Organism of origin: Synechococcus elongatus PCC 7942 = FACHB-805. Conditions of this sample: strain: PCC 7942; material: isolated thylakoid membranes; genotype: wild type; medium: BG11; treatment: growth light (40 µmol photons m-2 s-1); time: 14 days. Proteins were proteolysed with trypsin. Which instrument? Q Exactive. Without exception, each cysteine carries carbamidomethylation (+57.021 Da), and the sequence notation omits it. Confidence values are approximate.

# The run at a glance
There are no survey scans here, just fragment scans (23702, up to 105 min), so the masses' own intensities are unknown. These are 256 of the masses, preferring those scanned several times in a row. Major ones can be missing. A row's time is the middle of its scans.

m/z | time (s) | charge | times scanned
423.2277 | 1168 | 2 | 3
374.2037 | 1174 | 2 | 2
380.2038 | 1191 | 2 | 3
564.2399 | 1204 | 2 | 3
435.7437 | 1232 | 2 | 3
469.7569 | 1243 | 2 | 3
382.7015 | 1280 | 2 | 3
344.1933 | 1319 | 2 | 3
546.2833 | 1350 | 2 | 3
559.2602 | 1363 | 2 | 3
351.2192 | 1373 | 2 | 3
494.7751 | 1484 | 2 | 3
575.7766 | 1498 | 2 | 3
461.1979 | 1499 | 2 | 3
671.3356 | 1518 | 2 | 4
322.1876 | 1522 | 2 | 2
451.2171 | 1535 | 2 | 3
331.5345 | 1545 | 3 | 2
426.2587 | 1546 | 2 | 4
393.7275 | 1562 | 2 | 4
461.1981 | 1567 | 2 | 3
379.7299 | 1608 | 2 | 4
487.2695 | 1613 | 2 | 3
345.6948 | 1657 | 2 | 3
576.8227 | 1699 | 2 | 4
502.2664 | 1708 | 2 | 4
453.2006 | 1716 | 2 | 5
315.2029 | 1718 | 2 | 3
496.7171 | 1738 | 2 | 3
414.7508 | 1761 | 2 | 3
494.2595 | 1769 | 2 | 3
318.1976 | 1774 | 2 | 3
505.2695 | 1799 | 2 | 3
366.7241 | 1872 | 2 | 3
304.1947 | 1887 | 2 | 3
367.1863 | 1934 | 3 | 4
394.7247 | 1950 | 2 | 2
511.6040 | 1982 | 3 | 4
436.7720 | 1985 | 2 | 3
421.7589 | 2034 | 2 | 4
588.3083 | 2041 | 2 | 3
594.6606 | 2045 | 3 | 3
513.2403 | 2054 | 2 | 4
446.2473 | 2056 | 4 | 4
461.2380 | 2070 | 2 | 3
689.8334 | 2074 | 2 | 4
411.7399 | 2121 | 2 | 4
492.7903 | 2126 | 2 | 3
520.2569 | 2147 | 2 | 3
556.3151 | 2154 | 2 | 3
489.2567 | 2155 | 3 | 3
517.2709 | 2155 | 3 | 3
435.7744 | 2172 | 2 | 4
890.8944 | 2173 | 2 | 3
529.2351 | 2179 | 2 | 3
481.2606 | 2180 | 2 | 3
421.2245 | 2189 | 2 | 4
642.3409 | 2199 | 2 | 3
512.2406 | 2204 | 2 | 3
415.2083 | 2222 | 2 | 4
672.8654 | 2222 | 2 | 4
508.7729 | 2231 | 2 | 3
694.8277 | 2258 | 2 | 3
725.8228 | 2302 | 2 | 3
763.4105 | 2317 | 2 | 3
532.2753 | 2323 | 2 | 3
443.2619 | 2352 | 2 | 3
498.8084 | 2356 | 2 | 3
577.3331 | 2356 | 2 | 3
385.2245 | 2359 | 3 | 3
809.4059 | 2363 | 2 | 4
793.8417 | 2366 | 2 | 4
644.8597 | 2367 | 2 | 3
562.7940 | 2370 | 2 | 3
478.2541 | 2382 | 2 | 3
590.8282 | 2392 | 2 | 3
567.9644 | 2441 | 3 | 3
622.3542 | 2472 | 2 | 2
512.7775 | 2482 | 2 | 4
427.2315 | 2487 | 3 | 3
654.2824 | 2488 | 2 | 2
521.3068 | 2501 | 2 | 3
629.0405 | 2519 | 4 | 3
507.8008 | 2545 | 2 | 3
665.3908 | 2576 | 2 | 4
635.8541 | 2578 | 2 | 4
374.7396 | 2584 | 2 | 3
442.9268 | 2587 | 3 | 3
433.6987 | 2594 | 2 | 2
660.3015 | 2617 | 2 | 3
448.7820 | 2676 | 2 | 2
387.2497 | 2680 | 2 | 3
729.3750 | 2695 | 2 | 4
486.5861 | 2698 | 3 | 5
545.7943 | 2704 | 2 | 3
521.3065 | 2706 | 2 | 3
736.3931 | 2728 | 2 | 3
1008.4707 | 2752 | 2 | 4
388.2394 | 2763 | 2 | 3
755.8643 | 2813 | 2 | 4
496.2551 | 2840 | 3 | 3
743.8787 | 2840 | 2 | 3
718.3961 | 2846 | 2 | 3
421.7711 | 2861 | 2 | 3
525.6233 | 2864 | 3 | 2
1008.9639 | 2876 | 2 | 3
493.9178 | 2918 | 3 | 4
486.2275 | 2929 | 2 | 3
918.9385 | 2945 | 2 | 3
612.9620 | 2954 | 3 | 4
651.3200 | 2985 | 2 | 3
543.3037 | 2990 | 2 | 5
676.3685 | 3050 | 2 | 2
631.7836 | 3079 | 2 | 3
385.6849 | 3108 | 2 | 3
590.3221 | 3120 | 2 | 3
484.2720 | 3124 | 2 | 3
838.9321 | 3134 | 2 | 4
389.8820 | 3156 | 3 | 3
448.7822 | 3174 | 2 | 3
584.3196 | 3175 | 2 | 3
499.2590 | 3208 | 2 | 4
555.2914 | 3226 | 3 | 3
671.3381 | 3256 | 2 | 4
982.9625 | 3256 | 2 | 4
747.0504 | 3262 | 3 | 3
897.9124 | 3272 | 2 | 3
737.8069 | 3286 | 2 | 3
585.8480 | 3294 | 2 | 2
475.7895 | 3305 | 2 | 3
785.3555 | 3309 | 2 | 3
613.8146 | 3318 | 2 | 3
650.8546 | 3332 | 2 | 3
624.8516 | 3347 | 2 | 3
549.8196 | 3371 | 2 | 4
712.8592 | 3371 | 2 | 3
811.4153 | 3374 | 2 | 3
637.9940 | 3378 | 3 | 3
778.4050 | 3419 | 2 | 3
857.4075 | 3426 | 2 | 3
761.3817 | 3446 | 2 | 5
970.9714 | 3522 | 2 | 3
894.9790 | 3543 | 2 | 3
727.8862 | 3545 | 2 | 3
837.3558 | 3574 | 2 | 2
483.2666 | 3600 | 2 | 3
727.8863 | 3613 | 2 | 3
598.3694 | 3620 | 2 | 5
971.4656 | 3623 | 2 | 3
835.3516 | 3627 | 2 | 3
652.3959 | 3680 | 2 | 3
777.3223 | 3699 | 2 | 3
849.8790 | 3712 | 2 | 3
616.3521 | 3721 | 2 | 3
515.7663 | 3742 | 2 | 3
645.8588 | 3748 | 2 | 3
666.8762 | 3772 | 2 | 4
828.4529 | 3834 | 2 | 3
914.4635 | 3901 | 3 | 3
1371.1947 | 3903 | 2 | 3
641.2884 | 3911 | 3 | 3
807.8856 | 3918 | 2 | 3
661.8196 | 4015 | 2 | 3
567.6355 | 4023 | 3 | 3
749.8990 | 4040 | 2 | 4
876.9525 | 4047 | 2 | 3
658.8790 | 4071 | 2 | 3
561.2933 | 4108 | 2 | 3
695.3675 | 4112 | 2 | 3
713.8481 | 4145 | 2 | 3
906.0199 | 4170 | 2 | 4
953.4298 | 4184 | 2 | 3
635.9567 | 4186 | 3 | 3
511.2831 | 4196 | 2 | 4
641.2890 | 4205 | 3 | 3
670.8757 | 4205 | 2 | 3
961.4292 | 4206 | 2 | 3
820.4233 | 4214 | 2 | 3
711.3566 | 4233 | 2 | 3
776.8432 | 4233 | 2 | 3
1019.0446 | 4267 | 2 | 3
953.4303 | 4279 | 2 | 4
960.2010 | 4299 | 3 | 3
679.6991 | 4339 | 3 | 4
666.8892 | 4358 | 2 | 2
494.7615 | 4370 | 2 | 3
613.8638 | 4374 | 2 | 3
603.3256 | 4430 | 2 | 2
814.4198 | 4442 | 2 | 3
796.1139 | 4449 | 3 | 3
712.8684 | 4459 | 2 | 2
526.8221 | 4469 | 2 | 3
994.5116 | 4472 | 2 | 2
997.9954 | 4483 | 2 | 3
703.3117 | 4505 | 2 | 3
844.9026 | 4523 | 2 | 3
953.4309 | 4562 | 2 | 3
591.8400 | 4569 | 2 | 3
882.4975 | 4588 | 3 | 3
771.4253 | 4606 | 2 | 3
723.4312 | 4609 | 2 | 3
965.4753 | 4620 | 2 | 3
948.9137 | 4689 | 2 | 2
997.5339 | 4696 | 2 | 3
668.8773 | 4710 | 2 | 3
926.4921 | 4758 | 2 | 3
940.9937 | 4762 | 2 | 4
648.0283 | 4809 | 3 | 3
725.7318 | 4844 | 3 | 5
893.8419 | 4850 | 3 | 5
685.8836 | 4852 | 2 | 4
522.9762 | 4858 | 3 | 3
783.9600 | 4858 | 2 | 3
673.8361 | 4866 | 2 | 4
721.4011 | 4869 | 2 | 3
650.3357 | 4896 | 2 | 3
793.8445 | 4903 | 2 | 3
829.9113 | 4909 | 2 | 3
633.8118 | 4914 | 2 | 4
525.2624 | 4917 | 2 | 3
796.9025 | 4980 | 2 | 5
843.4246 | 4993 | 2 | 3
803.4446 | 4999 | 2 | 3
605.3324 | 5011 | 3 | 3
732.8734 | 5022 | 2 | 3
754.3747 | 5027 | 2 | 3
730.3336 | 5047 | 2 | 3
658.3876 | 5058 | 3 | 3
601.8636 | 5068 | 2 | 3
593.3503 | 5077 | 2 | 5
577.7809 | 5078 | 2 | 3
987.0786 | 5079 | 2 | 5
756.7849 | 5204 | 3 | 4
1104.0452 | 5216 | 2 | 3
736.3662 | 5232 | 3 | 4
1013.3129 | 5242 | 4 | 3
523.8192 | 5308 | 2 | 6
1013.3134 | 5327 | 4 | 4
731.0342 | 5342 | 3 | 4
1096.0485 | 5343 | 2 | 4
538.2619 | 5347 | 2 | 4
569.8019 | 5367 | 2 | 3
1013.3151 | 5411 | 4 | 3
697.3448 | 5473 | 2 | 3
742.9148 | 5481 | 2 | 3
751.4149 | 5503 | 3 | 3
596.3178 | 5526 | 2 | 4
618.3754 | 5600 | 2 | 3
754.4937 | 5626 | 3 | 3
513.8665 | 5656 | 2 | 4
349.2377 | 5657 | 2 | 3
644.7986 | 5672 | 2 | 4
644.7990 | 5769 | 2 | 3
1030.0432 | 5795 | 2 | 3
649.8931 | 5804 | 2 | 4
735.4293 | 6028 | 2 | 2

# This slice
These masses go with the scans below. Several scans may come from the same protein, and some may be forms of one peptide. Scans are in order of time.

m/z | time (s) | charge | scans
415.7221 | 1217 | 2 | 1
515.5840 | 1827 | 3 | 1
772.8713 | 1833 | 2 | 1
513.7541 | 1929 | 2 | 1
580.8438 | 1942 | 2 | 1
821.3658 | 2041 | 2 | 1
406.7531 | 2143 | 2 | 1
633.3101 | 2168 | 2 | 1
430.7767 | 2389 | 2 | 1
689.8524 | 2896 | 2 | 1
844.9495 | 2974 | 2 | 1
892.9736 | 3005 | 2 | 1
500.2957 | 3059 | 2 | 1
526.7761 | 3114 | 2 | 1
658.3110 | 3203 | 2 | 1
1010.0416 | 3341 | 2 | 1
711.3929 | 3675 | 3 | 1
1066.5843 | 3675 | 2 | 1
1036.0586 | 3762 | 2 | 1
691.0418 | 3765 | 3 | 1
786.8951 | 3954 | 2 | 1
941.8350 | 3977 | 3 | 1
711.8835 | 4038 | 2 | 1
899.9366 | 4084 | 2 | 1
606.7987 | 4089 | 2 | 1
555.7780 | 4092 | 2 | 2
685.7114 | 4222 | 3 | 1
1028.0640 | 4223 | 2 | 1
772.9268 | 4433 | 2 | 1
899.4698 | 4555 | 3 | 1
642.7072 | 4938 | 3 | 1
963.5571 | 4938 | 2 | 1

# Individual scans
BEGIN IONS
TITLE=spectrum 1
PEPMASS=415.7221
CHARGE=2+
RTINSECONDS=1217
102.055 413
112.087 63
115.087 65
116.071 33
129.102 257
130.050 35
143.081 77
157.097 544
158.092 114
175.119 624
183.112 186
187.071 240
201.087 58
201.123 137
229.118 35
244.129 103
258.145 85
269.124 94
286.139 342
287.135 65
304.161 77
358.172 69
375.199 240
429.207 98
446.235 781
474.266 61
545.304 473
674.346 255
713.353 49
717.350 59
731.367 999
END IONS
Matched peaks: 175.119 -> y1 +R, 304.161 -> y2 +E, 375.199 -> y3 +A, 446.235 -> y4 +A, 545.304 -> y5 +V, 674.346 -> y6 +E, 731.367 -> y7 +G, 157.097 -> b2 +VG, 286.139 -> b3 +E, 158.092 -> y1-NH3, 287.135 -> y2-NH3, 358.172 -> y3-NH3, 429.207 -> y4-NH3, 713.353 -> y7-H2O, 129.102 -> a2, 258.145 -> a3, 115.087 -> int(AA-CO), 143.081 -> int(AA), 187.071 -> int(GE), 201.087 -> int(AE), 201.123 -> int(EV-CO), 229.118 -> int(EV), 102.055 -> immonium E, 112.087 -> immonium R-NH3
Interpretation: VGEVAAER
Assignment confidence: 99%
Also possible: none close
From: TPM domain-containing protein (Synpcc7942_1329, Q31NL0)

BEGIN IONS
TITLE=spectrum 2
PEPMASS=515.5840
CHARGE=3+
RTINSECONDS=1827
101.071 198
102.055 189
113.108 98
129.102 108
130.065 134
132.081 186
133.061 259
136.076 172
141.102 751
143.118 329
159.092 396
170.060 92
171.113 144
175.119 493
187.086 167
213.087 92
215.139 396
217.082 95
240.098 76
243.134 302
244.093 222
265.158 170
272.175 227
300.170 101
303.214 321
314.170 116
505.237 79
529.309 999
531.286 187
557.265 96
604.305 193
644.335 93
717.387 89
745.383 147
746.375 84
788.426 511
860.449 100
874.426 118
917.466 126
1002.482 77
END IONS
Matched peaks: 175.119 -> y1 +R, 303.214 -> y2 +K, 529.309 -> y4 +PE, 265.158 -> y4 2+, 644.335 -> y5 +D, 745.383 -> y6 +T, 874.426 -> y7 +E, 1002.482 -> y8 +Q, 300.170 -> b2 +LW, 557.265 -> y9-NH3 2+, 272.175 -> a2, 101.071 -> immonium Q, 102.055 -> immonium E, 159.092 -> immonium W
Interpretation: LWDQQETDPEKR
Assignment confidence: 98%
Also possible: none close
From: Phosphoribosylaminoimidazole-succinocarboxamide synthase (purC, Q31PR2)

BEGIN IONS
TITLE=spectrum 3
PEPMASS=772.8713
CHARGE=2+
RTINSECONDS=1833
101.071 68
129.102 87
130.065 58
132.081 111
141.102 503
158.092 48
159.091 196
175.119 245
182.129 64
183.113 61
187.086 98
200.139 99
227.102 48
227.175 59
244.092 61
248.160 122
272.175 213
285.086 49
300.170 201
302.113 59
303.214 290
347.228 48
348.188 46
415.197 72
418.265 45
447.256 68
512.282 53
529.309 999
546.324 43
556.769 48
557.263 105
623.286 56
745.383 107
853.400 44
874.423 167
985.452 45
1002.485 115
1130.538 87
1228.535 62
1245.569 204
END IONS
The same neutral mass as scan 2, at another charge and at about the same time. Shared peaks include scan 2's b2, y1, y2, y4, y6, y7 and y8.
Matched peaks: 175.119 -> y1 +R, 303.214 -> y2 +K, 529.309 -> y4 +PE, 745.383 -> y6 +TD, 874.423 -> y7 +E, 1002.485 -> y8 +Q, 1130.538 -> y9 +Q, 1245.569 -> y10 +D, 623.286 -> y10 2+, 300.170 -> b2 +LW, 415.197 -> b3 +D, 158.092 -> y1-NH3, 512.282 -> y4-NH3, 985.452 -> y8-NH3, 556.769 -> y9-H2O 2+, 557.263 -> y9-NH3 2+, 1228.535 -> y10-NH3, 272.175 -> a2, 227.102 -> int(PE), 244.092 -> int(DQ), 302.113 -> int(WD), 101.071 -> immonium Q, 159.091 -> immonium W
Interpretation: LWDQQETDPEKR
Assignment confidence: 99%
Also possible: none close
From: Phosphoribosylaminoimidazole-succinocarboxamide synthase (purC, Q31PR2)

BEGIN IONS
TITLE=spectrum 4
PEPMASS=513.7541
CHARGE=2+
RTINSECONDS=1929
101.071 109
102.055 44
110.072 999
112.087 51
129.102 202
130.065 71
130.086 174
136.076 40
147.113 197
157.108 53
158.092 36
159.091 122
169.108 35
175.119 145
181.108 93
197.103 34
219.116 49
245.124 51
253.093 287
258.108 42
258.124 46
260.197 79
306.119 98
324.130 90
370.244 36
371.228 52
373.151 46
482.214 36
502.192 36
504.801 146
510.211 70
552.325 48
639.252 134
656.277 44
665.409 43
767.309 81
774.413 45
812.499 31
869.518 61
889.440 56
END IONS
Matched peaks: 147.113 -> y1 +K, 260.197 -> y2 +L, 774.413 -> y6, 889.440 -> y7 +D, 253.093 -> b2 +HD, 324.130 -> b3 +A, 510.211 -> b4 +W, 639.252 -> b5 +E, 767.309 -> b6 +Q, 129.102 -> y1-H2O, 130.086 -> y1-NH3, 370.244 -> y3-H2O, 371.228 -> y3-NH3, 306.119 -> b3-H2O, 482.214 -> a4, 258.108 -> int(EQ), 258.124 -> int(AW), 373.151 -> int(DAW), 502.192 -> int(DAWE), 101.071 -> immonium Q, 102.055 -> immonium E, 110.072 -> immonium H, 159.091 -> immonium W
Interpretation: HDAWEQLK
Assignment confidence: 99%
Also possible: none close
From: Probable small ribosomal subunit protein cS23 (mut3G, O05161)
Probable co-eluting peptide: RGPQLIVSR, charge 2, m/z 513.31; its peaks: 175.119 -> y1, 552.325 -> b5, 665.409 -> b6, 812.499 -> y7, 869.518 -> y8

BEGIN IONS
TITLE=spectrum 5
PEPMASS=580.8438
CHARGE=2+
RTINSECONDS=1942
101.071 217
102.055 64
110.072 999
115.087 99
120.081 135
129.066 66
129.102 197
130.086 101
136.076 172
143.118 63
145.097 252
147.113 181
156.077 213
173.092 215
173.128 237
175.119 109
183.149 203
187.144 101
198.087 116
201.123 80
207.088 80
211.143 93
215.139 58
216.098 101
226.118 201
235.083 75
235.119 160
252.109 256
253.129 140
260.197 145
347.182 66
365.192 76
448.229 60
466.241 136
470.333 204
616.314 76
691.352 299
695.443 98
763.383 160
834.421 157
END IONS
Matched peaks: 147.113 -> y1 +K, 260.197 -> y2 +I, 470.333 -> y4 +PI, 695.443 -> y6 +PQ, 252.109 -> b2 +HN, 365.192 -> b3 +I, 466.241 -> b4 +T, 691.352 -> b6 +PQ, 129.102 -> y1-H2O, 130.086 -> y1-NH3, 235.083 -> b2-NH3, 347.182 -> b3-H2O, 448.229 -> b4-H2O, 183.149 -> int(PI-CO), 187.144 -> int(IT-CO), 211.143 -> int(PI), 215.139 -> int(IT), 226.118 -> int(PQ), 101.071 -> immonium Q, 110.072 -> immonium H
Interpretation: HNITPQPIIK
Assignment confidence: 99%
Also possible: none close
From: UvrABC system protein B (uvrB, Q31QS4)

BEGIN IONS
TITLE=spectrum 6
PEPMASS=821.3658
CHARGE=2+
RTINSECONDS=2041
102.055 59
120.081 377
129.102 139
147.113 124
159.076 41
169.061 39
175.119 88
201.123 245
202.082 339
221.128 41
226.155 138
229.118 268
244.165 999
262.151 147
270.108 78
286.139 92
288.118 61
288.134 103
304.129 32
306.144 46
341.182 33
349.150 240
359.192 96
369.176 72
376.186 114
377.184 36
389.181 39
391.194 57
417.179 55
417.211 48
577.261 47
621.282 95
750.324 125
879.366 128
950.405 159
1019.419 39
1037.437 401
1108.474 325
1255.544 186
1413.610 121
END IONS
Matched peaks: 175.119 -> y1 +R, 262.151 -> y2 +S, 391.194 -> y3 +E, 621.282 -> y5 +TE, 750.324 -> y6 +E, 879.366 -> y7 +E, 950.405 -> y8 +A, 1037.437 -> y9 +S, 1108.474 -> y10 +A, 1255.544 -> y11 +F, 1413.610 -> y13 +GT, 229.118 -> b2 +VE, 286.139 -> b3 +G, 1019.419 -> y9-H2O, 369.176 -> b4-H2O, 201.123 -> a2, 159.076 -> int(GT), 270.108 -> int(EGT-H2O), 288.118 -> int(EGT), 288.134 -> int(GTF-H2O), 306.144 -> int(GTF), 377.184 -> int(GTFA), 102.055 -> immonium E, 120.081 -> immonium F
Interpretation: VEGTFASAEETEESR
Assignment confidence: 99%
Also possible: none close
From: TPM domain-containing protein (Synpcc7942_1329, Q31NL0)

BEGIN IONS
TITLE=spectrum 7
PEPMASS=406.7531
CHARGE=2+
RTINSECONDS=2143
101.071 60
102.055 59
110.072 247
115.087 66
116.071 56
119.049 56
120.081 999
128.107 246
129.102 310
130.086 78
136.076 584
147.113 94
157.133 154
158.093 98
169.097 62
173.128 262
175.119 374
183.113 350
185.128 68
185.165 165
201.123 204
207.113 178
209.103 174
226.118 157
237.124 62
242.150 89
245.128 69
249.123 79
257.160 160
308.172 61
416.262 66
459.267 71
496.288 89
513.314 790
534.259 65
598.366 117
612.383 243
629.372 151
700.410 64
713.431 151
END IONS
Matched peaks: 175.119 -> y1 +R, 416.262 -> y3 +QL, 513.314 -> y4 +P, 257.160 -> y4 2+, 612.383 -> y5 +V, 713.431 -> y6 +T, 201.123 -> b2 +VT, 158.093 -> y1-NH3, 496.288 -> y4-NH3, 183.113 -> b2-H2O, 173.128 -> a2, 101.071 -> immonium Q
Interpretation: VTVPQLR
Assignment confidence: 99%
Also possible: none close
From: UvrABC system protein B (uvrB, Q31QS4)

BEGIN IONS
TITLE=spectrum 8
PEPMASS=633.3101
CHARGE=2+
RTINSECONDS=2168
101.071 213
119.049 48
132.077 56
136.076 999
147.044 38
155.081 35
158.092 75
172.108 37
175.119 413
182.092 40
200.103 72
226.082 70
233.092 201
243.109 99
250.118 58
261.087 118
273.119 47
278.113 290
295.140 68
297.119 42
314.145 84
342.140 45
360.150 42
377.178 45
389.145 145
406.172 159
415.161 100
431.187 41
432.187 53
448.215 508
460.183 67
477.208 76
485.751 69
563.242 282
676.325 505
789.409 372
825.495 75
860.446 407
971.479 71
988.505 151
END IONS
Matched peaks: 175.119 -> y1 +R, 377.178 -> y3 +SD, 448.215 -> y4 +A, 563.242 -> y5 +D, 676.325 -> y6 +L, 789.409 -> y7 +I, 860.446 -> y8 +A, 988.505 -> y9 +Q, 278.113 -> b2 +YN, 406.172 -> b3 +Q, 477.208 -> b4 +A, 158.092 -> y1-NH3, 273.119 -> y2-NH3, 360.150 -> y3-NH3, 431.187 -> y4-NH3, 971.479 -> y9-NH3, 485.751 -> y9-H2O 2+, 261.087 -> b2-NH3, 389.145 -> b3-NH3, 460.183 -> b4-NH3, 250.118 -> a2, 172.108 -> int(QA-CO), 200.103 -> int(QA), 243.109 -> int(NQ), 314.145 -> int(NQA), 101.071 -> immonium Q, 136.076 -> immonium Y
Interpretation: YNQAILDASDR
Assignment confidence: 99%
Also possible: none close
From: TPM domain-containing protein (Synpcc7942_1329, Q31NL0)

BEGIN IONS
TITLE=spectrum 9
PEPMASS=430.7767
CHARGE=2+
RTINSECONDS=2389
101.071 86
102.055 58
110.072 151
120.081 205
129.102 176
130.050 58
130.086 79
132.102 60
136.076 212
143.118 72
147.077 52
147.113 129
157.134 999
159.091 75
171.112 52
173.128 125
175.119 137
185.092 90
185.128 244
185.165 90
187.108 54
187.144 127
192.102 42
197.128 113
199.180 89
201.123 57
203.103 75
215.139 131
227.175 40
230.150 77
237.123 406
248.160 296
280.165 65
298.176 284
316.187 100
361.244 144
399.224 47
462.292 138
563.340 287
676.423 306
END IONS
Matched peaks: 147.113 -> y1 +K, 248.160 -> y2 +T, 361.244 -> y3 +L, 462.292 -> y4 +T, 563.340 -> y5 +T, 676.423 -> y6 +I, 185.128 -> b2 +AL, 129.102 -> y1-H2O, 130.086 -> y1-NH3, 230.150 -> y2-H2O, 157.134 -> a2, 185.092 -> int(TT-H2O), 187.144 -> int(IT-CO), 197.128 -> int(IT-H2O), 199.180 -> int(LI-CO), 203.103 -> int(TT), 215.139 -> int(IT), 227.175 -> int(LI), 298.176 -> int(ITT-H2O), 316.187 -> int(ITT)
Interpretation: ALITTLTK
Assignment confidence: 98%
Also possible: none close
From: UvrABC system protein B (uvrB, Q31QS4)

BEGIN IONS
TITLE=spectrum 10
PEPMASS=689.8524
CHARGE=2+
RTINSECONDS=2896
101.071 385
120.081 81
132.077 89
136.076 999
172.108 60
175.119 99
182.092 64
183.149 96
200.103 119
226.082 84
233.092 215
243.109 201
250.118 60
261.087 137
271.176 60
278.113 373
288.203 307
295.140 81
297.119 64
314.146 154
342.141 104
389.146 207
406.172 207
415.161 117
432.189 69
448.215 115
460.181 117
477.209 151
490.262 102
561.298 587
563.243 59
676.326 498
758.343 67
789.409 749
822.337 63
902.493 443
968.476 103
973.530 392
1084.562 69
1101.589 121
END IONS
Compared with scan 8, the neutral mass is about 113.08 Da heavier. Recurring here: scan 8's b2, b3 and b4. Moved by the same mass: scan 8's y1 to 288.203 (y2 here), y3 to 490.262 (y4 here), y4 to 561.298 (y5 here), y5 to 676.326 (y6 here), y6 to 789.409 (y7 here).
Matched peaks: 288.203 -> y2 +RL, 490.262 -> y4 +SD, 561.298 -> y5 +A, 676.326 -> y6 +D, 789.409 -> y7 +L, 902.493 -> y8 +I, 973.530 -> y9 +A, 1101.589 -> y10 +Q, 278.113 -> b2 +YN, 406.172 -> b3 +Q, 477.209 -> b4 +A, 271.176 -> y2-NH3, 1084.562 -> y10-NH3, 261.087 -> b2-NH3, 389.146 -> b3-NH3, 460.181 -> b4-NH3, 250.118 -> a2, 172.108 -> int(QA-CO), 200.103 -> int(QA), 243.109 -> int(NQ), 314.146 -> int(NQA), 101.071 -> immonium Q, 136.076 -> immonium Y
Interpretation: YNQAILDASDRL
Assignment confidence: 99%
Also possible: none close
From: TPM domain-containing protein (Synpcc7942_1329, Q31NL0)

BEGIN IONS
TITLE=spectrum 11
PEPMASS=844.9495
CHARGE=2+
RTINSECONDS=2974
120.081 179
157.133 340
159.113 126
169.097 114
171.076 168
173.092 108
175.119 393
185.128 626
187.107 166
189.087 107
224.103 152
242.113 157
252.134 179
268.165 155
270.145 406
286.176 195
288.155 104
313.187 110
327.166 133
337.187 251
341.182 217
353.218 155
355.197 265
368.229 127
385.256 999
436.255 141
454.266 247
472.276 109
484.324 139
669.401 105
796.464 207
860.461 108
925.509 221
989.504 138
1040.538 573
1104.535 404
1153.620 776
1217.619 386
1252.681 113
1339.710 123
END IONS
Matched peaks: 175.119 -> y1 +R, 385.256 -> y3 +PL, 484.324 -> y4 +V, 860.461 -> y7 +TM(+15.99)Q, 989.504 -> y8 +E, 1104.535 -> y9 +D, 1217.619 -> y10 +I, 185.128 -> b2 +IA, 286.176 -> b3 +T, 472.276 -> b5 +SV, 368.229 -> y3-NH3, 796.464 -> y7-CH4SO, 925.509 -> y8-CH4SO, 1040.538 -> y9-CH4SO, 1153.620 -> y10-CH4SO, 1252.681 -> y11-CH4SO, 268.165 -> b3-H2O, 355.197 -> b4-H2O, 454.266 -> b5-H2O, 157.133 -> a2, 159.113 -> int(SV-CO), 169.097 -> int(SV-H2O), 171.076 -> int(TS-H2O), 173.092 -> int(AT), 187.107 -> int(SV), 189.087 -> int(TS), 270.145 -> int(TSV-H2O), 288.155 -> int(TSV)
Interpretation: IATSVIDETM(+15.99)QVPLR
Assignment confidence: 99%
Also possible: none close
From: TPM domain-containing protein (Synpcc7942_1329, Q31NL0)

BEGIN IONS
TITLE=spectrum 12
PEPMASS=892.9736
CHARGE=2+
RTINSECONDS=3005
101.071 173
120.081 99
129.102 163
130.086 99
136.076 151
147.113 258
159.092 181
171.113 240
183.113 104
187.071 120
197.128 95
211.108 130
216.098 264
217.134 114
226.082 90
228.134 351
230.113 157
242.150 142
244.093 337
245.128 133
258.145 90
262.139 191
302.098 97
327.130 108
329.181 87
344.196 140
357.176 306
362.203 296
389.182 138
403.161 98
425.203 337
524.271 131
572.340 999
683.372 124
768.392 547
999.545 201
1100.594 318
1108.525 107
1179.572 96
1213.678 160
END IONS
Matched peaks: 147.113 -> y1 +K, 362.203 -> y3 +SQ, 572.340 -> y5 +PL, 999.545 -> y9, 1100.594 -> y10 +T, 1213.678 -> y11 +L, 228.134 -> b2 +IN, 357.176 -> b3 +E, 129.102 -> y1-H2O, 130.086 -> y1-NH3, 258.145 -> y2-NH3, 344.196 -> y3-H2O, 683.372 -> y6-NH3, 211.108 -> b2-NH3, 768.392 -> b7-H2O, 329.181 -> a3, 187.071 -> int(GE), 216.098 -> int(SQ), 226.082 -> int(NE-H2O), 242.150 -> int(QL), 244.093 -> int(NE), 101.071 -> immonium Q
Interpretation: INESQLTGELQPLSQK
Assignment confidence: 99%
Also possible: none close
From: TPM domain-containing protein (Synpcc7942_1329, Q31NL0)

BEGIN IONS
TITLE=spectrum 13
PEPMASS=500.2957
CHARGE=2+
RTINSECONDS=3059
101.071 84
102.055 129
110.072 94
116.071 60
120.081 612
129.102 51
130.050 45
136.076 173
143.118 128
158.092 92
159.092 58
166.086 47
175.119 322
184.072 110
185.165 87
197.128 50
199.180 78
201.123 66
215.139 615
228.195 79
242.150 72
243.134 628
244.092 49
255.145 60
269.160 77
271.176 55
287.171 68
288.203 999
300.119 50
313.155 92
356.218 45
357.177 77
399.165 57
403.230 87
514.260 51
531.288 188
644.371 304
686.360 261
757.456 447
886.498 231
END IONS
Matched peaks: 175.119 -> y1 +R, 288.203 -> y2 +L, 403.230 -> y3 +D, 531.288 -> y4 +Q, 644.371 -> y5 +L, 757.456 -> y6 +I, 886.498 -> y7 +E, 243.134 -> b2 +IE, 356.218 -> b3 +I, 158.092 -> y1-NH3, 271.176 -> y2-NH3, 514.260 -> y4-NH3, 215.139 -> a2, 242.150 -> int(LQ), 244.092 -> int(QD), 357.177 -> int(LQD), 101.071 -> immonium Q, 102.055 -> immonium E
Interpretation: IEILQDLR
Assignment confidence: 99%
Also possible: none close
From: UvrABC system protein B (uvrB, Q31QS4)

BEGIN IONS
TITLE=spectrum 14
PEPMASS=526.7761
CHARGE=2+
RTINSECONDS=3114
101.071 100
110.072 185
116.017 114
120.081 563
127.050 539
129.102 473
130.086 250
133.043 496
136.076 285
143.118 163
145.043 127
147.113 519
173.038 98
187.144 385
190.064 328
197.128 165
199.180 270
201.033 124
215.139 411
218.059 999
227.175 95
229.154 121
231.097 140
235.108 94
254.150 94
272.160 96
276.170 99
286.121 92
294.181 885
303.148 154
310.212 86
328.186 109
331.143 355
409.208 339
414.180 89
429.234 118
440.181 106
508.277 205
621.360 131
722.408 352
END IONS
Matched peaks: 147.113 -> y1 +K, 294.181 -> y2 +F, 409.208 -> y3 +D, 508.277 -> y4 +V, 621.360 -> y5 +L, 722.408 -> y6 +T, 218.059 -> b2 +CG, 331.143 -> b3 +I, 129.102 -> y1-H2O, 130.086 -> y1-NH3, 276.170 -> y2-H2O, 414.180 -> b4-H2O, 133.043 -> a1, 190.064 -> a2, 303.148 -> a3, 187.144 -> int(IT-CO), 197.128 -> int(IT-H2O), 215.139 -> int(IT), 254.150 -> int(GIT-H2O), 272.160 -> int(GIT), 328.186 -> int(LVD), 429.234 -> int(TLVD), 120.081 -> immonium F
Interpretation: CGITLVDFK
Assignment confidence: 99%
Also possible: none close
From: Phosphoribosylaminoimidazole-succinocarboxamide synthase (purC, Q31PR2)

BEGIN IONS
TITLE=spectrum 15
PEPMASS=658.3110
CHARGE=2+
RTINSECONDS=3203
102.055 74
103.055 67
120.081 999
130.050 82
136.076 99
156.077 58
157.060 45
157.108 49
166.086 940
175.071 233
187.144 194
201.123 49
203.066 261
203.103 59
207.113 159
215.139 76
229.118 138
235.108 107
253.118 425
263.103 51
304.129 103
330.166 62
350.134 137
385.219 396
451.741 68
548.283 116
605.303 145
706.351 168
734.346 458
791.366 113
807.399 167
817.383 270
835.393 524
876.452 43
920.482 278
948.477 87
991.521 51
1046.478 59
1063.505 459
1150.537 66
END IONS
Matched peaks: 166.086 -> y1 +F, 253.118 -> y2 +S, 385.219 -> b3 +RLD, 548.283 -> b4 +Y, 605.303 -> b5 +G, 734.346 -> b6 +E, 835.393 -> b7 +T, 948.477 -> b8 +I, 1063.505 -> b9 +D, 1150.537 -> b10 +S, 235.108 -> y2-H2O, 350.134 -> y3-H2O, 817.383 -> b7-H2O, 1046.478 -> b9-NH3, 706.351 -> a6, 807.399 -> a7, 920.482 -> a8, 175.071 -> int(DS-CO), 187.144 -> int(TI-CO), 201.123 -> int(LD-CO), 203.066 -> int(DS), 215.139 -> int(TI), 229.118 -> int(LD), 330.166 -> int(TID), 102.055 -> immonium E, 120.081 -> immonium F, 136.076 -> immonium Y
Interpretation: RLDYGETIDSF
Assignment confidence: 99%
Also possible: none close
From: TPM domain-containing protein (Synpcc7942_1329, Q31NL0)

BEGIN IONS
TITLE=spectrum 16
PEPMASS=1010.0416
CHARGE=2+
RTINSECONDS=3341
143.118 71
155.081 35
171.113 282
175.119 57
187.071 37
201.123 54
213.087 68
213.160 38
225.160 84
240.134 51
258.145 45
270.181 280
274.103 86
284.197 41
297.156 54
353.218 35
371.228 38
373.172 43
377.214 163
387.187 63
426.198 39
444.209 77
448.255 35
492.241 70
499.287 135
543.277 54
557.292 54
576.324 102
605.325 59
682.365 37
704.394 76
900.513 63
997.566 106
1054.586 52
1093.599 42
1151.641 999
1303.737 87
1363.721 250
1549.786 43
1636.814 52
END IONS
Matched peaks: 175.119 -> y1 +R, 377.214 -> y3 +TT, 492.241 -> y4 +D, 605.325 -> y5 +I, 704.394 -> y6 +V, 900.513 -> y8 +PV, 997.566 -> y9 +P, 1054.586 -> y10 +G, 1151.641 -> y11 +P, 576.324 -> y11 2+, 1363.721 -> y13 +PD, 682.365 -> y13 2+, 1549.786 -> y15 +GE, 1636.814 -> y16 +S, 171.113 -> b2 +VA, 270.181 -> b3 +V, 143.118 -> a2, 155.081 -> int(PG), 187.071 -> int(GE), 201.123 -> int(LS), 213.087 -> int(PD), 213.160 -> int(VL), 240.134 -> int(LSG-H2O), 258.145 -> int(LSG), 274.103 -> int(SGE), 284.197 -> int(AVL), 371.228 -> int(AVLS), 387.187 -> int(LSGE), 448.255 -> int(PGPPV)
Interpretation: VAVLSGEPDPGPPVVIDTTR
Assignment confidence: 99%
Also possible: none close
From: TPM domain-containing protein (Synpcc7942_1329, Q31NL0)

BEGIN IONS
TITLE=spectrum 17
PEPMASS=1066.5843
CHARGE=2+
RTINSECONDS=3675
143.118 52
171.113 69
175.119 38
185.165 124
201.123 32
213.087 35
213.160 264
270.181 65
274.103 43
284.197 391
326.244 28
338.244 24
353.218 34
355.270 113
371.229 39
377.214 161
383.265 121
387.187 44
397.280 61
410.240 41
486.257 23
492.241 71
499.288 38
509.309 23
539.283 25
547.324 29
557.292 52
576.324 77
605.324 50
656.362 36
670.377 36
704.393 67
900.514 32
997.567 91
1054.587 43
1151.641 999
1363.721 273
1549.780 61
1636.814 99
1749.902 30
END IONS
Compared with scan 16, this peptide measures about 113.09 Da heavier. The peaks in common include scan 16's y8, y9, y10, y11, y11 2+, y13, y15 and y16. Moved by the same mass: that scan's b2 to 284.197 (b3 here), b3 to 383.265 (b4 here).
Matched peaks: 175.119 -> y1 +R, 377.214 -> y3 +TT, 492.241 -> y4 +D, 605.324 -> y5 +I, 704.393 -> y6 +V, 900.514 -> y8 +PV, 997.567 -> y9 +P, 1054.587 -> y10 +G, 1151.641 -> y11 +P, 576.324 -> y11 2+, 1363.721 -> y13 +PD, 1549.780 -> y15 +GE, 1636.814 -> y16 +S, 1749.902 -> y17 +L, 213.160 -> b2 +LV, 284.197 -> b3 +A, 383.265 -> b4 +V, 185.165 -> a2, 355.270 -> a4, 143.118 -> int(VA-CO), 171.113 -> int(VA), 201.123 -> int(LS), 213.087 -> int(PD), 270.181 -> int(VAV), 274.103 -> int(SGE), 371.229 -> int(AVLS), 387.187 -> int(LSGE), 547.324 -> int(PGPPVV)
Interpretation: LVAVLSGEPDPGPPVVIDTTR
Assignment confidence: 99%
Also possible: none close
From: TPM domain-containing protein (Synpcc7942_1329, Q31NL0)

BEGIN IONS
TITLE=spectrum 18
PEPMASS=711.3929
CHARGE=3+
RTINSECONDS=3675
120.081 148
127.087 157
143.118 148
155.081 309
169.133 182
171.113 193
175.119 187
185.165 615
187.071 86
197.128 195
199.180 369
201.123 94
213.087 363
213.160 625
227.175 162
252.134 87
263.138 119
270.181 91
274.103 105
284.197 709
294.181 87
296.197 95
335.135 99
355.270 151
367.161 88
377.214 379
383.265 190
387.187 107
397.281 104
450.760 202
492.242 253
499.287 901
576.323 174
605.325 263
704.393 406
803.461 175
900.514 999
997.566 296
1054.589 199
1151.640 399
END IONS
Same neutral mass as scan 17, at another charge and at about the same time. Shared peaks include scan 17's y4, y5, y6, y8, y9, y10, y11 and y11 2+.
Matched peaks: 175.119 -> y1 +R, 377.214 -> y3 +TT, 492.242 -> y4 +D, 605.325 -> y5 +I, 704.393 -> y6 +V, 803.461 -> y7 +V, 900.514 -> y8 +P, 450.760 -> y8 2+, 997.566 -> y9 +P, 499.287 -> y9 2+, 1054.589 -> y10 +G, 1151.640 -> y11 +P, 576.323 -> y11 2+, 213.160 -> b2 +LV, 284.197 -> b3 +A, 383.265 -> b4 +V, 185.165 -> a2, 355.270 -> a4, 127.087 -> int(PG-CO), 143.118 -> int(VA-CO), 155.081 -> int(PG), 169.133 -> int(PV-CO), 171.113 -> int(VA), 187.071 -> int(GE), 197.128 -> int(PV), 201.123 -> int(LS), 213.087 -> int(PD), 252.134 -> int(PGP), 270.181 -> int(VAV), 274.103 -> int(SGE), 294.181 -> int(PPV), 296.197 -> int(PVV), 367.161 -> int(PDPG), 387.187 -> int(LSGE)
Interpretation: LVAVLSGEPDPGPPVVIDTTR
Assignment confidence: 99%
Also possible: none close
From: TPM domain-containing protein (Synpcc7942_1329, Q31NL0)

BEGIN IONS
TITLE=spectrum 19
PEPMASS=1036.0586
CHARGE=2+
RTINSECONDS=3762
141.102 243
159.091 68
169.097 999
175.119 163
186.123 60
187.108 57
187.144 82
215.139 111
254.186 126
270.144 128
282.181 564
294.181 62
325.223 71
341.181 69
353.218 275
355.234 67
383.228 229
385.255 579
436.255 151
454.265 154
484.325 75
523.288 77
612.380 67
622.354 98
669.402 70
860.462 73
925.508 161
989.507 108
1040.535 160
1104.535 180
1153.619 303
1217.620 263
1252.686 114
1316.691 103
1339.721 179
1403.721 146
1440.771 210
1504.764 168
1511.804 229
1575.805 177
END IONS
Relative to scan 11, this peptide measures about 382.22 Da heavier. Recurring here: that scan's y1, y3, y4, y7, y8, y9 and y10.
Matched peaks: 175.119 -> y1 +R, 385.255 -> y3 +PL, 484.325 -> y4 +V, 612.380 -> y5 +Q, 860.462 -> y7 +TM(+15.99), 989.507 -> y8 +E, 1104.535 -> y9 +D, 1217.620 -> y10 +I, 1316.691 -> y11 +V, 1403.721 -> y12 +S, 1504.764 -> y13 +T, 1575.805 -> y14 +A, 215.139 -> b2 +LT, 383.228 -> b4 +PA, 925.508 -> y8-CH4SO, 1040.535 -> y9-CH4SO, 1153.619 -> y10-CH4SO, 1252.686 -> y11-CH4SO, 1339.721 -> y12-CH4SO, 1440.771 -> y13-CH4SO, 1511.804 -> y14-CH4SO, 294.181 -> b3-H2O, 187.144 -> a2, 355.234 -> a4, 270.144 -> int(TPA), 282.181 -> int(PAI), 353.218 -> int(PAIA), 454.265 -> int(PAIAT)
Interpretation: LTPAIATSVIDETM(+15.99)QVPLR
Assignment confidence: 99%
Also possible: none close
From: TPM domain-containing protein (Synpcc7942_1329, Q31NL0)

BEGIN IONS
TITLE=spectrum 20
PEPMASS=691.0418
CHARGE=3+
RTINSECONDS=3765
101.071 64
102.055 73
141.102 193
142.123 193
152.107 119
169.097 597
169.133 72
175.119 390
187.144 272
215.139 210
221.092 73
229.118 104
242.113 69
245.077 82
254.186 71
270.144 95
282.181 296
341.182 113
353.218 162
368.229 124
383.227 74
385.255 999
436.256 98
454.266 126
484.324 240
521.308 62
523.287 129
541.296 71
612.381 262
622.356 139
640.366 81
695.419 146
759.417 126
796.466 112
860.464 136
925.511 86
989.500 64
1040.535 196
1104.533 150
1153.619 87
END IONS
The same neutral mass as scan 19, in a different charge state and at about the same time. The peaks in common include scan 19's b4, y1, y3, y4, y5, y7, y8 and y9.
Matched peaks: 175.119 -> y1 +R, 385.255 -> y3 +PL, 484.324 -> y4 +V, 612.381 -> y5 +Q, 759.417 -> y6 +M(+15.99), 860.464 -> y7 +T, 989.500 -> y8 +E, 1104.533 -> y9 +D, 215.139 -> b2 +LT, 383.227 -> b4 +PA, 368.229 -> y3-NH3, 695.419 -> y6-CH4SO, 796.466 -> y7-CH4SO, 925.511 -> y8-CH4SO, 1040.535 -> y9-CH4SO, 1153.619 -> y10-CH4SO, 187.144 -> a2, 141.102 -> int(PA-CO), 169.097 -> int(PA), 229.118 -> int(ID), 245.077 -> int(DE), 270.144 -> int(TPA), 282.181 -> int(PAI), 353.218 -> int(PAIA), 454.266 -> int(PAIAT), 541.296 -> int(PAIATS), 101.071 -> immonium Q, 102.055 -> immonium E
Interpretation: LTPAIATSVIDETM(+15.99)QVPLR
Assignment confidence: 98%
Also possible: none close
From: TPM domain-containing protein (Synpcc7942_1329, Q31NL0)

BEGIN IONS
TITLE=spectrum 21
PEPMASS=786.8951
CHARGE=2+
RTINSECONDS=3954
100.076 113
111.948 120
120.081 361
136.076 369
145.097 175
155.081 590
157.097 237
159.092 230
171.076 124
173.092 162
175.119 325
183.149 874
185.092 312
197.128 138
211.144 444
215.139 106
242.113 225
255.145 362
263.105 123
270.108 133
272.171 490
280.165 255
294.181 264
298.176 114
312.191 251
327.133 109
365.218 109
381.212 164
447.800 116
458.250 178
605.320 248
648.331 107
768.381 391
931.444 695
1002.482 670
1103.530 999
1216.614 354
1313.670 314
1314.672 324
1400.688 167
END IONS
Matched peaks: 175.119 -> y1 +R, 272.171 -> y2 +P, 458.250 -> y3 +W, 605.320 -> y4 +F, 768.381 -> y5 +Y, 931.444 -> y6 +Y, 1002.482 -> y7 +A, 1103.530 -> y8 +T, 1216.614 -> y9 +L, 1313.670 -> y10 +P, 1400.688 -> y11 +S, 173.092 -> b2 +AT, 255.145 -> y2-NH3, 648.331 -> y10-H2O 2+, 155.081 -> b2-H2O, 242.113 -> b3-H2O, 145.097 -> a2, 157.097 -> int(SP-CO), 183.149 -> int(PL-CO), 185.092 -> int(SP), 197.128 -> int(LT-H2O), 211.144 -> int(PL), 215.139 -> int(LT), 280.165 -> int(SPL-H2O), 294.181 -> int(PLT-H2O), 298.176 -> int(SPL), 312.191 -> int(PLT), 327.133 -> int(YY), 120.081 -> immonium F, 136.076 -> immonium Y, 159.092 -> immonium W, 1314.672 -> y10 13C
Interpretation: ATSPLTAYYFWPR
Assignment confidence: 99%
Also possible: none close
From: Probable small ribosomal subunit protein cS23 (mut3G, O05161)

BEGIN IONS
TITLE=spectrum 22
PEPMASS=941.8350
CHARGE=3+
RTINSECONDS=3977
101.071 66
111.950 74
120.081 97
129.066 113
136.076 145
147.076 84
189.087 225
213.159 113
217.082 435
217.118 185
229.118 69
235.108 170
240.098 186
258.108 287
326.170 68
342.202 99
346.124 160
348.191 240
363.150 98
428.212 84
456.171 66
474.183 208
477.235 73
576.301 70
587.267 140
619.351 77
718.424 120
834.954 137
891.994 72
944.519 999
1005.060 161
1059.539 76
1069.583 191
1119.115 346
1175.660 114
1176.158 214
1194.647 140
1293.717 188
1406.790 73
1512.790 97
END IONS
Matched peaks: 217.118 -> y2 +PT, 619.351 -> y5 +FVR, 718.424 -> y6 +V, 944.519 -> y8 +PE, 1059.539 -> y9 +D, 1512.790 -> y14, 834.954 -> y15 2+ +R, 1005.060 -> y18 2+ +QVI, 1069.583 -> y19 2+ +E, 1119.115 -> y20 2+ +V, 1175.660 -> y21 2+ +I, 217.082 -> b2 +SE, 346.124 -> b3 +E, 474.183 -> b4 +Q, 587.267 -> b5 +I, 456.171 -> b4-H2O, 189.087 -> a2, 213.159 -> int(IV), 229.118 -> int(VE), 240.098 -> int(EQ-H2O), 258.108 -> int(EQ), 326.170 -> int(PEV), 342.202 -> int(IVE), 101.071 -> immonium Q, 120.081 -> immonium F, 1176.158 -> y21 2+ 13C
Interpretation: SEEQIVEQVIRPTGVVDPEVFVRPT
Assignment confidence: 99%
Also possible: none close
From: UvrABC system protein B (uvrB, Q31QS4)

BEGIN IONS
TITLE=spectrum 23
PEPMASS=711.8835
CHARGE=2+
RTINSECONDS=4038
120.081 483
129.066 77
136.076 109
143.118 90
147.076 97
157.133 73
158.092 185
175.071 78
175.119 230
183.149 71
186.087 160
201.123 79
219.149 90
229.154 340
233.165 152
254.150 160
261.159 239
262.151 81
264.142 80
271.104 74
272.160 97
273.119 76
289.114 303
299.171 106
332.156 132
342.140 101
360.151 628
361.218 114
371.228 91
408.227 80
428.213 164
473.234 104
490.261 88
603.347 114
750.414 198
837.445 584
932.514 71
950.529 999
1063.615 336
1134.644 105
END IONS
Matched peaks: 175.119 -> y1 +R, 262.151 -> y2 +S, 361.218 -> y3 +V, 490.261 -> y4 +E, 603.347 -> y5 +L, 750.414 -> y6 +F, 837.445 -> y7 +S, 950.529 -> y8 +L, 1063.615 -> y9 +I, 1134.644 -> y10 +A, 175.071 -> b2 +SS, 289.114 -> b3 +N, 360.151 -> b4 +A, 473.234 -> b5 +I, 158.092 -> y1-NH3, 932.514 -> y8-H2O, 271.104 -> b3-H2O, 342.140 -> b4-H2O, 147.076 -> a2, 332.156 -> a4, 186.087 -> int(NA), 201.123 -> int(LS), 233.165 -> int(FL-CO), 261.159 -> int(FL), 273.119 -> int(SNA), 299.171 -> int(NAI), 120.081 -> immonium F
Interpretation: SSNAILSFLEVSR
Assignment confidence: 99%
Also possible: none close
From: UvrABC system protein B (uvrB, Q31QS4)

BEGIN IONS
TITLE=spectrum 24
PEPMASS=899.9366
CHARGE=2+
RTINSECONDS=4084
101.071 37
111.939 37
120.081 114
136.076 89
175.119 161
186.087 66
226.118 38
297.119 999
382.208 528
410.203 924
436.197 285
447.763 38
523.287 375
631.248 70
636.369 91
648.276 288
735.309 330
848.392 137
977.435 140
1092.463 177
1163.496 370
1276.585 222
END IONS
Matched peaks: 175.119 -> y1 +R, 436.197 -> y3 +TC, 648.276 -> y5 +PD, 735.309 -> y6 +S, 848.392 -> y7 +I, 977.435 -> y8 +E, 1092.463 -> y9 +D, 1163.496 -> y10 +A, 1276.585 -> y11 +L, 297.119 -> b3 +(-17.03)-QGQ, 410.203 -> b4 +I, 523.287 -> b5 +L, 636.369 -> b6 +L, 631.248 -> y5-NH3, 382.208 -> a4, 186.087 -> int(GQ), 101.071 -> immonium Q
Interpretation: (-17.03)-QGQILLADEISPDTCR
Assignment confidence: 99%
Also possible: none close
From: Phosphoribosylaminoimidazole-succinocarboxamide synthase (purC, Q31PR2)

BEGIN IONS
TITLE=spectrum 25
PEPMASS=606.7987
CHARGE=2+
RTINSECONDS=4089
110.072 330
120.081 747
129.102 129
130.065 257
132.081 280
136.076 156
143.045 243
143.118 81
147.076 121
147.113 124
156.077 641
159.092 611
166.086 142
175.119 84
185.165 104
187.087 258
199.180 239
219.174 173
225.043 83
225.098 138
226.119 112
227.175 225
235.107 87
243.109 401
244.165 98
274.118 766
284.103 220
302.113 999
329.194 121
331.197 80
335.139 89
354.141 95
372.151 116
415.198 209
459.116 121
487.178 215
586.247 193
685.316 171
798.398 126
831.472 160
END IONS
Matched peaks: 156.077 -> y1 +H, 243.109 -> y2 +S, 372.151 -> y3 +E, 487.178 -> y4 +D, 586.247 -> y5 +V, 685.316 -> y6 +V, 798.398 -> y7 +L, 302.113 -> b2 +DW, 415.198 -> b3 +L, 225.098 -> y2-H2O, 354.141 -> y3-H2O, 284.103 -> b2-H2O, 274.118 -> a2, 199.180 -> int(LL-CO), 227.175 -> int(LL), 110.072 -> immonium H, 159.092 -> immonium W
Interpretation: DWLLVVDESH
Assignment confidence: 99%
Also possible: none close
From: UvrABC system protein B (uvrB, Q31QS4)

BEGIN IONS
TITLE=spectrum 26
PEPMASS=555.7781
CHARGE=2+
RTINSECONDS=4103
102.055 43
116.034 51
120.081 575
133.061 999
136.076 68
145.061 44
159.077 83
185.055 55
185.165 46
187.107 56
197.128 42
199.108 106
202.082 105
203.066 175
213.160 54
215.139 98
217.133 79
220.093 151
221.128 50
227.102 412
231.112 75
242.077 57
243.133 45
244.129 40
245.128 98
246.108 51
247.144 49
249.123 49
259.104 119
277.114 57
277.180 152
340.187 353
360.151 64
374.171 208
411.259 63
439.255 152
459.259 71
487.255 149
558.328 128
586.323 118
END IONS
Matched peaks: 133.061 -> y1 +N, 220.093 -> y2 +S, 277.114 -> y3 +G, 245.128 -> b2 +FP, 374.171 -> b3 +E, 487.255 -> b4 +L, 586.323 -> b5 +V, 116.034 -> y1-NH3, 202.082 -> y2-H2O, 203.066 -> y2-NH3, 259.104 -> y3-H2O, 360.151 -> y4-H2O, 217.133 -> a2, 459.259 -> a4, 558.328 -> a5, 145.061 -> int(GS), 159.077 -> int(TG), 185.165 -> int(LV-CO), 199.108 -> int(PE-CO), 213.160 -> int(LV), 215.139 -> int(EL-CO), 221.128 -> int(FT-CO), 227.102 -> int(PE), 231.112 -> int(FT-H2O), 243.133 -> int(EL), 246.108 -> int(TGS), 247.144 -> int(VF), 249.123 -> int(FT), 340.187 -> int(PEL), 439.255 -> int(PELV), 102.055 -> immonium E, 120.081 -> immonium F
Interpretation: FPELVFTGSN
Assignment confidence: 99%
Also possible: none close
From: Probable small ribosomal subunit protein cS23 (mut3G, O05161)

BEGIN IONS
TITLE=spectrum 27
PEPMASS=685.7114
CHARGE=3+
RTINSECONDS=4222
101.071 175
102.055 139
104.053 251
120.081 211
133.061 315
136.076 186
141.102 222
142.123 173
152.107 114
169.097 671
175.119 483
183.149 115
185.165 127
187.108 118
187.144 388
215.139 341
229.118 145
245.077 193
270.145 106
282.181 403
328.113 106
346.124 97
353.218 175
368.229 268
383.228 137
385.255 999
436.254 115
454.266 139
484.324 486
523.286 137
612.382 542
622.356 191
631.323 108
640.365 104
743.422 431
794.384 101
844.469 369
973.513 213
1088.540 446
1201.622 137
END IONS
Against scan 19, the neutral mass is about 15.99 Da lighter. The peaks in common include that scan's b2, b4, y1, y3, y4 and y5. Shifted by that mass: scan 19's y7 to 844.469, y8 to 973.513, y9 to 1088.540, y10 to 1201.622.
Matched peaks: 175.119 -> y1 +R, 385.255 -> y3 +PL, 484.324 -> y4 +V, 612.382 -> y5 +Q, 743.422 -> y6 +M, 844.469 -> y7 +T, 973.513 -> y8 +E, 1088.540 -> y9 +D, 1201.622 -> y10 +I, 215.139 -> b2 +LT, 383.228 -> b4 +PA, 368.229 -> y3-NH3, 187.144 -> a2, 141.102 -> int(PA-CO), 169.097 -> int(PA), 187.108 -> int(SV), 229.118 -> int(ID), 245.077 -> int(DE), 270.145 -> int(TPA), 282.181 -> int(PAI), 328.113 -> int(DET-H2O), 346.124 -> int(DET), 353.218 -> int(PAIA), 454.266 -> int(PAIAT), 101.071 -> immonium Q, 102.055 -> immonium E, 104.053 -> immonium M
Interpretation: LTPAIATSVIDETMQVPLR
Assignment confidence: 98%
Also possible: none close
From: TPM domain-containing protein (Synpcc7942_1329, Q31NL0)

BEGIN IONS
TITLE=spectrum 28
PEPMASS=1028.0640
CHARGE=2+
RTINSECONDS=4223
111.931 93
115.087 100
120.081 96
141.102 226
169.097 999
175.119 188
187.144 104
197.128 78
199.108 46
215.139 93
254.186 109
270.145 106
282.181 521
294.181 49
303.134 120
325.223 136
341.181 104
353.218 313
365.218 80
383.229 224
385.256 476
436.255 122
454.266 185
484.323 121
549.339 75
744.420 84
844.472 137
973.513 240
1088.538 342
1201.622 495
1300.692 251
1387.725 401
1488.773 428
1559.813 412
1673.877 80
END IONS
The same neutral mass as scan 27, in a different charge state and at about the same time. The peaks in common include scan 27's b4, y1, y3, y4, y7, y8, y9 and y10.
Matched peaks: 175.119 -> y1 +R, 385.256 -> y3 +PL, 484.323 -> y4 +V, 844.472 -> y7 +TMQ, 973.513 -> y8 +E, 1088.538 -> y9 +D, 1201.622 -> y10 +I, 1300.692 -> y11 +V, 1387.725 -> y12 +S, 1488.773 -> y13 +T, 1559.813 -> y14 +A, 215.139 -> b2 +LT, 383.229 -> b4 +PA, 197.128 -> b2-H2O, 294.181 -> b3-H2O, 365.218 -> b4-H2O, 549.339 -> b6-H2O, 187.144 -> a2, 141.102 -> int(PA-CO), 169.097 -> int(PA), 199.108 -> int(TP), 270.145 -> int(TPA), 282.181 -> int(PAI), 353.218 -> int(PAIA), 454.266 -> int(PAIAT)
Interpretation: LTPAIATSVIDETMQVPLR
Assignment confidence: 99%
Also possible: none close
From: TPM domain-containing protein (Synpcc7942_1329, Q31NL0)

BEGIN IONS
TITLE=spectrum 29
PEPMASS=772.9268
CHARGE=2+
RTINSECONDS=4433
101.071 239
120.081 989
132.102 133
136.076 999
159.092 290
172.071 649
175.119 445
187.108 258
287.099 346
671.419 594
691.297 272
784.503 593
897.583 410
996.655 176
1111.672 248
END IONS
Matched peaks: 175.119 -> y1 +R, 671.419 -> y6, 784.503 -> y7 +I, 897.583 -> y8 +L, 996.655 -> y9 +V, 1111.672 -> y10 +D, 172.071 -> b2 +NG, 287.099 -> b3 +D, 120.081 -> immonium F
Interpretation: NGDFDVLIGVNLLR
Assignment confidence: 99%
Also possible: none close
From: UvrABC system protein B (uvrB, Q31QS4)

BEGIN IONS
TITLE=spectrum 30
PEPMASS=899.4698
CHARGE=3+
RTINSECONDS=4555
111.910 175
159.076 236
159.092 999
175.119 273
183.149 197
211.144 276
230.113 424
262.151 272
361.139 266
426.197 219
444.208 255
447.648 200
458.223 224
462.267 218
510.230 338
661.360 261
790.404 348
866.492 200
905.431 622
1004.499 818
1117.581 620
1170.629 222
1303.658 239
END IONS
Matched peaks: 175.119 -> y1 +R, 262.151 -> y2 +S, 462.267 -> y4 +SL, 661.360 -> y6 +AQ, 790.404 -> y7 +E, 905.431 -> y8 +D, 1004.499 -> y9 +V, 1117.581 -> y10 +I, 1303.658 -> y11 +W, 159.076 -> b2 +TG, 230.113 -> b3 +A, 444.208 -> b5 +VD, 866.492 -> b9, 426.197 -> b5-H2O, 183.149 -> int(LP-CO), 211.144 -> int(LP), 159.092 -> immonium W
Interpretation: TGAVDLPLVPAGSNTWIVDEAQSLSR
Assignment confidence: 99%
Also possible: none close
From: TPM domain-containing protein (Synpcc7942_1329, Q31NL0)

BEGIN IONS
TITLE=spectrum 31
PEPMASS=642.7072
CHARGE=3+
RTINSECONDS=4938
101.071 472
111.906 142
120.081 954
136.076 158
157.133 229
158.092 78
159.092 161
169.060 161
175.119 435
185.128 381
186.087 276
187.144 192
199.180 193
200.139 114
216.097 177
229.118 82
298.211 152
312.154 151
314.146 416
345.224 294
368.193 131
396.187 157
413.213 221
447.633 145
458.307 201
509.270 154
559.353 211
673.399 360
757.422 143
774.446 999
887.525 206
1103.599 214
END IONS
Matched peaks: 175.119 -> y1 +R, 345.224 -> y3 +GI, 458.307 -> y4 +I, 559.353 -> y5 +T, 673.399 -> y6 +N, 774.446 -> y7 +T, 887.525 -> y8 +I, 1103.599 -> y10 +DT, 186.087 -> b2 +AN, 314.146 -> b3 +Q, 413.213 -> b4 +V, 757.422 -> y7-NH3, 169.060 -> b2-NH3, 396.187 -> b4-NH3, 509.270 -> b5-NH3, 158.092 -> a2, 157.133 -> int(IA-CO), 185.128 -> int(IA), 216.097 -> int(TN), 229.118 -> int(LD), 298.211 -> int(LIA), 101.071 -> immonium Q
Interpretation: ANQVLIALDTITNTIGIR
Assignment confidence: 99%
Also possible: none close
From: TPM domain-containing protein (Synpcc7942_1329, Q31NL0)

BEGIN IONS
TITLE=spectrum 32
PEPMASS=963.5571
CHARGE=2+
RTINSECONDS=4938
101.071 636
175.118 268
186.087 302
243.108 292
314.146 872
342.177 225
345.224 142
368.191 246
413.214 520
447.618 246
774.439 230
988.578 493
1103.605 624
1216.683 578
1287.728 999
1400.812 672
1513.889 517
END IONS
Same neutral mass as scan 31, at another charge and at about the same time. The peaks in common include that scan's b2, b3, b4, y1, y3, y7 and y10.
Matched peaks: 175.118 -> y1 +R, 345.224 -> y3 +GI, 774.439 -> y7, 988.578 -> y9 +TI, 1103.605 -> y10 +D, 1216.683 -> y11 +L, 1287.728 -> y12 +A, 1400.812 -> y13 +I, 1513.889 -> y14 +L, 186.087 -> b2 +AN, 314.146 -> b3 +Q, 413.214 -> b4 +V, 243.108 -> int(NQ), 342.177 -> int(NQV), 101.071 -> immonium Q
Interpretation: ANQVLIALDTITNTIGIR
Assignment confidence: 99%
Also possible: none close
From: TPM domain-containing protein (Synpcc7942_1329, Q31NL0)

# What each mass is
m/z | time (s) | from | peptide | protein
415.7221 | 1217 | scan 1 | VGEVAAER | TPM domain-containing protein (Q31NL0)
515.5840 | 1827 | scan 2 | LWDQQETDPEKR | purC
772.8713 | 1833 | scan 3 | LWDQQETDPEKR | purC
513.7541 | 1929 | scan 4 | HDAWEQLK | mut3G
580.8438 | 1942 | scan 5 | HNITPQPIIK | uvrB
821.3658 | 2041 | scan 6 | VEGTFASAEETEESR | TPM domain-containing protein (Q31NL0)
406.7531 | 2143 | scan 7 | VTVPQLR | uvrB
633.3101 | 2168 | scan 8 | YNQAILDASDR | TPM domain-containing protein (Q31NL0)
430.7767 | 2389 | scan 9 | ALITTLTK | uvrB
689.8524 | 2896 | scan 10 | YNQAILDASDRL | TPM domain-containing protein (Q31NL0)
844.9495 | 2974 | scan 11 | IATSVIDETM(+15.99)QVPLR | TPM domain-containing protein (Q31NL0)
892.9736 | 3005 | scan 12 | INESQLTGELQPLSQK | TPM domain-containing protein (Q31NL0)
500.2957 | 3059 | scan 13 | IEILQDLR | uvrB
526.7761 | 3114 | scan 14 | CGITLVDFK | purC
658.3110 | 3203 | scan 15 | RLDYGETIDSF | TPM domain-containing protein (Q31NL0)
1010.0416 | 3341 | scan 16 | VAVLSGEPDPGPPVVIDTTR | TPM domain-containing protein (Q31NL0)
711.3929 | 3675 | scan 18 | LVAVLSGEPDPGPPVVIDTTR | TPM domain-containing protein (Q31NL0)
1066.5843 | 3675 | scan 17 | LVAVLSGEPDPGPPVVIDTTR | TPM domain-containing protein (Q31NL0)
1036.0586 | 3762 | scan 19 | LTPAIATSVIDETM(+15.99)QVPLR | TPM domain-containing protein (Q31NL0)
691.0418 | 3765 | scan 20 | LTPAIATSVIDETM(+15.99)QVPLR | TPM domain-containing protein (Q31NL0)
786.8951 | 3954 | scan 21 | ATSPLTAYYFWPR | mut3G
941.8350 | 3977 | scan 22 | SEEQIVEQVIRPTGVVDPEVFVRPT | uvrB
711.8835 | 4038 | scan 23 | SSNAILSFLEVSR | uvrB
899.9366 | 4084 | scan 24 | (-17.03)-QGQILLADEISPDTCR | purC
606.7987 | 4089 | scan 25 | DWLLVVDESH | uvrB
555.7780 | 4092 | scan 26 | FPELVFTGSN | mut3G
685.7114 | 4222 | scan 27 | LTPAIATSVIDETMQVPLR | TPM domain-containing protein (Q31NL0)
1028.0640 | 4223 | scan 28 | LTPAIATSVIDETMQVPLR | TPM domain-containing protein (Q31NL0)
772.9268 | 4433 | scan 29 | NGDFDVLIGVNLLR | uvrB
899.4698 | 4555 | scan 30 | TGAVDLPLVPAGSNTWIVDEAQSLSR | TPM domain-containing protein (Q31NL0)
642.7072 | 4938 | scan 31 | ANQVLIALDTITNTIGIR | TPM domain-containing protein (Q31NL0)
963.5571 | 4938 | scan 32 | ANQVLIALDTITNTIGIR | TPM domain-containing protein (Q31NL0)

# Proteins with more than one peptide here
- Scans 1, 6, 8, 10, 11, 12, 15, 16, 17, 18, 19, 20, 27, 28, 30, 31 and 32: 12 peptides of TPM domain-containing protein (Synpcc7942_1329, Q31NL0). These scans cover residues 7-48, 60-70, 86-130 and 135-181 of its 208 residues.
- Scans 2, 3, 14 and 24: 3 peptides of Phosphoribosylaminoimidazole-succinocarboxamide synthase (purC, Q31PR2). These scans cover residues 167-175 and 183-210 of its 241 residues.
- Scans 4, 21 and 26: 3 peptides of Probable small ribosomal subunit protein cS23 (mut3G, O05161). These scans cover residues 39-59 and 103-112 of its 112 residues.
- Scans 5, 7, 9, 13, 22, 23, 25 and 29: 8 peptides of UvrABC system protein B (uvrB, Q31QS4). These scans cover residues 330-346, 402-426, 447-454, 484-505, 580-589 and 591-603 of its 666 residues.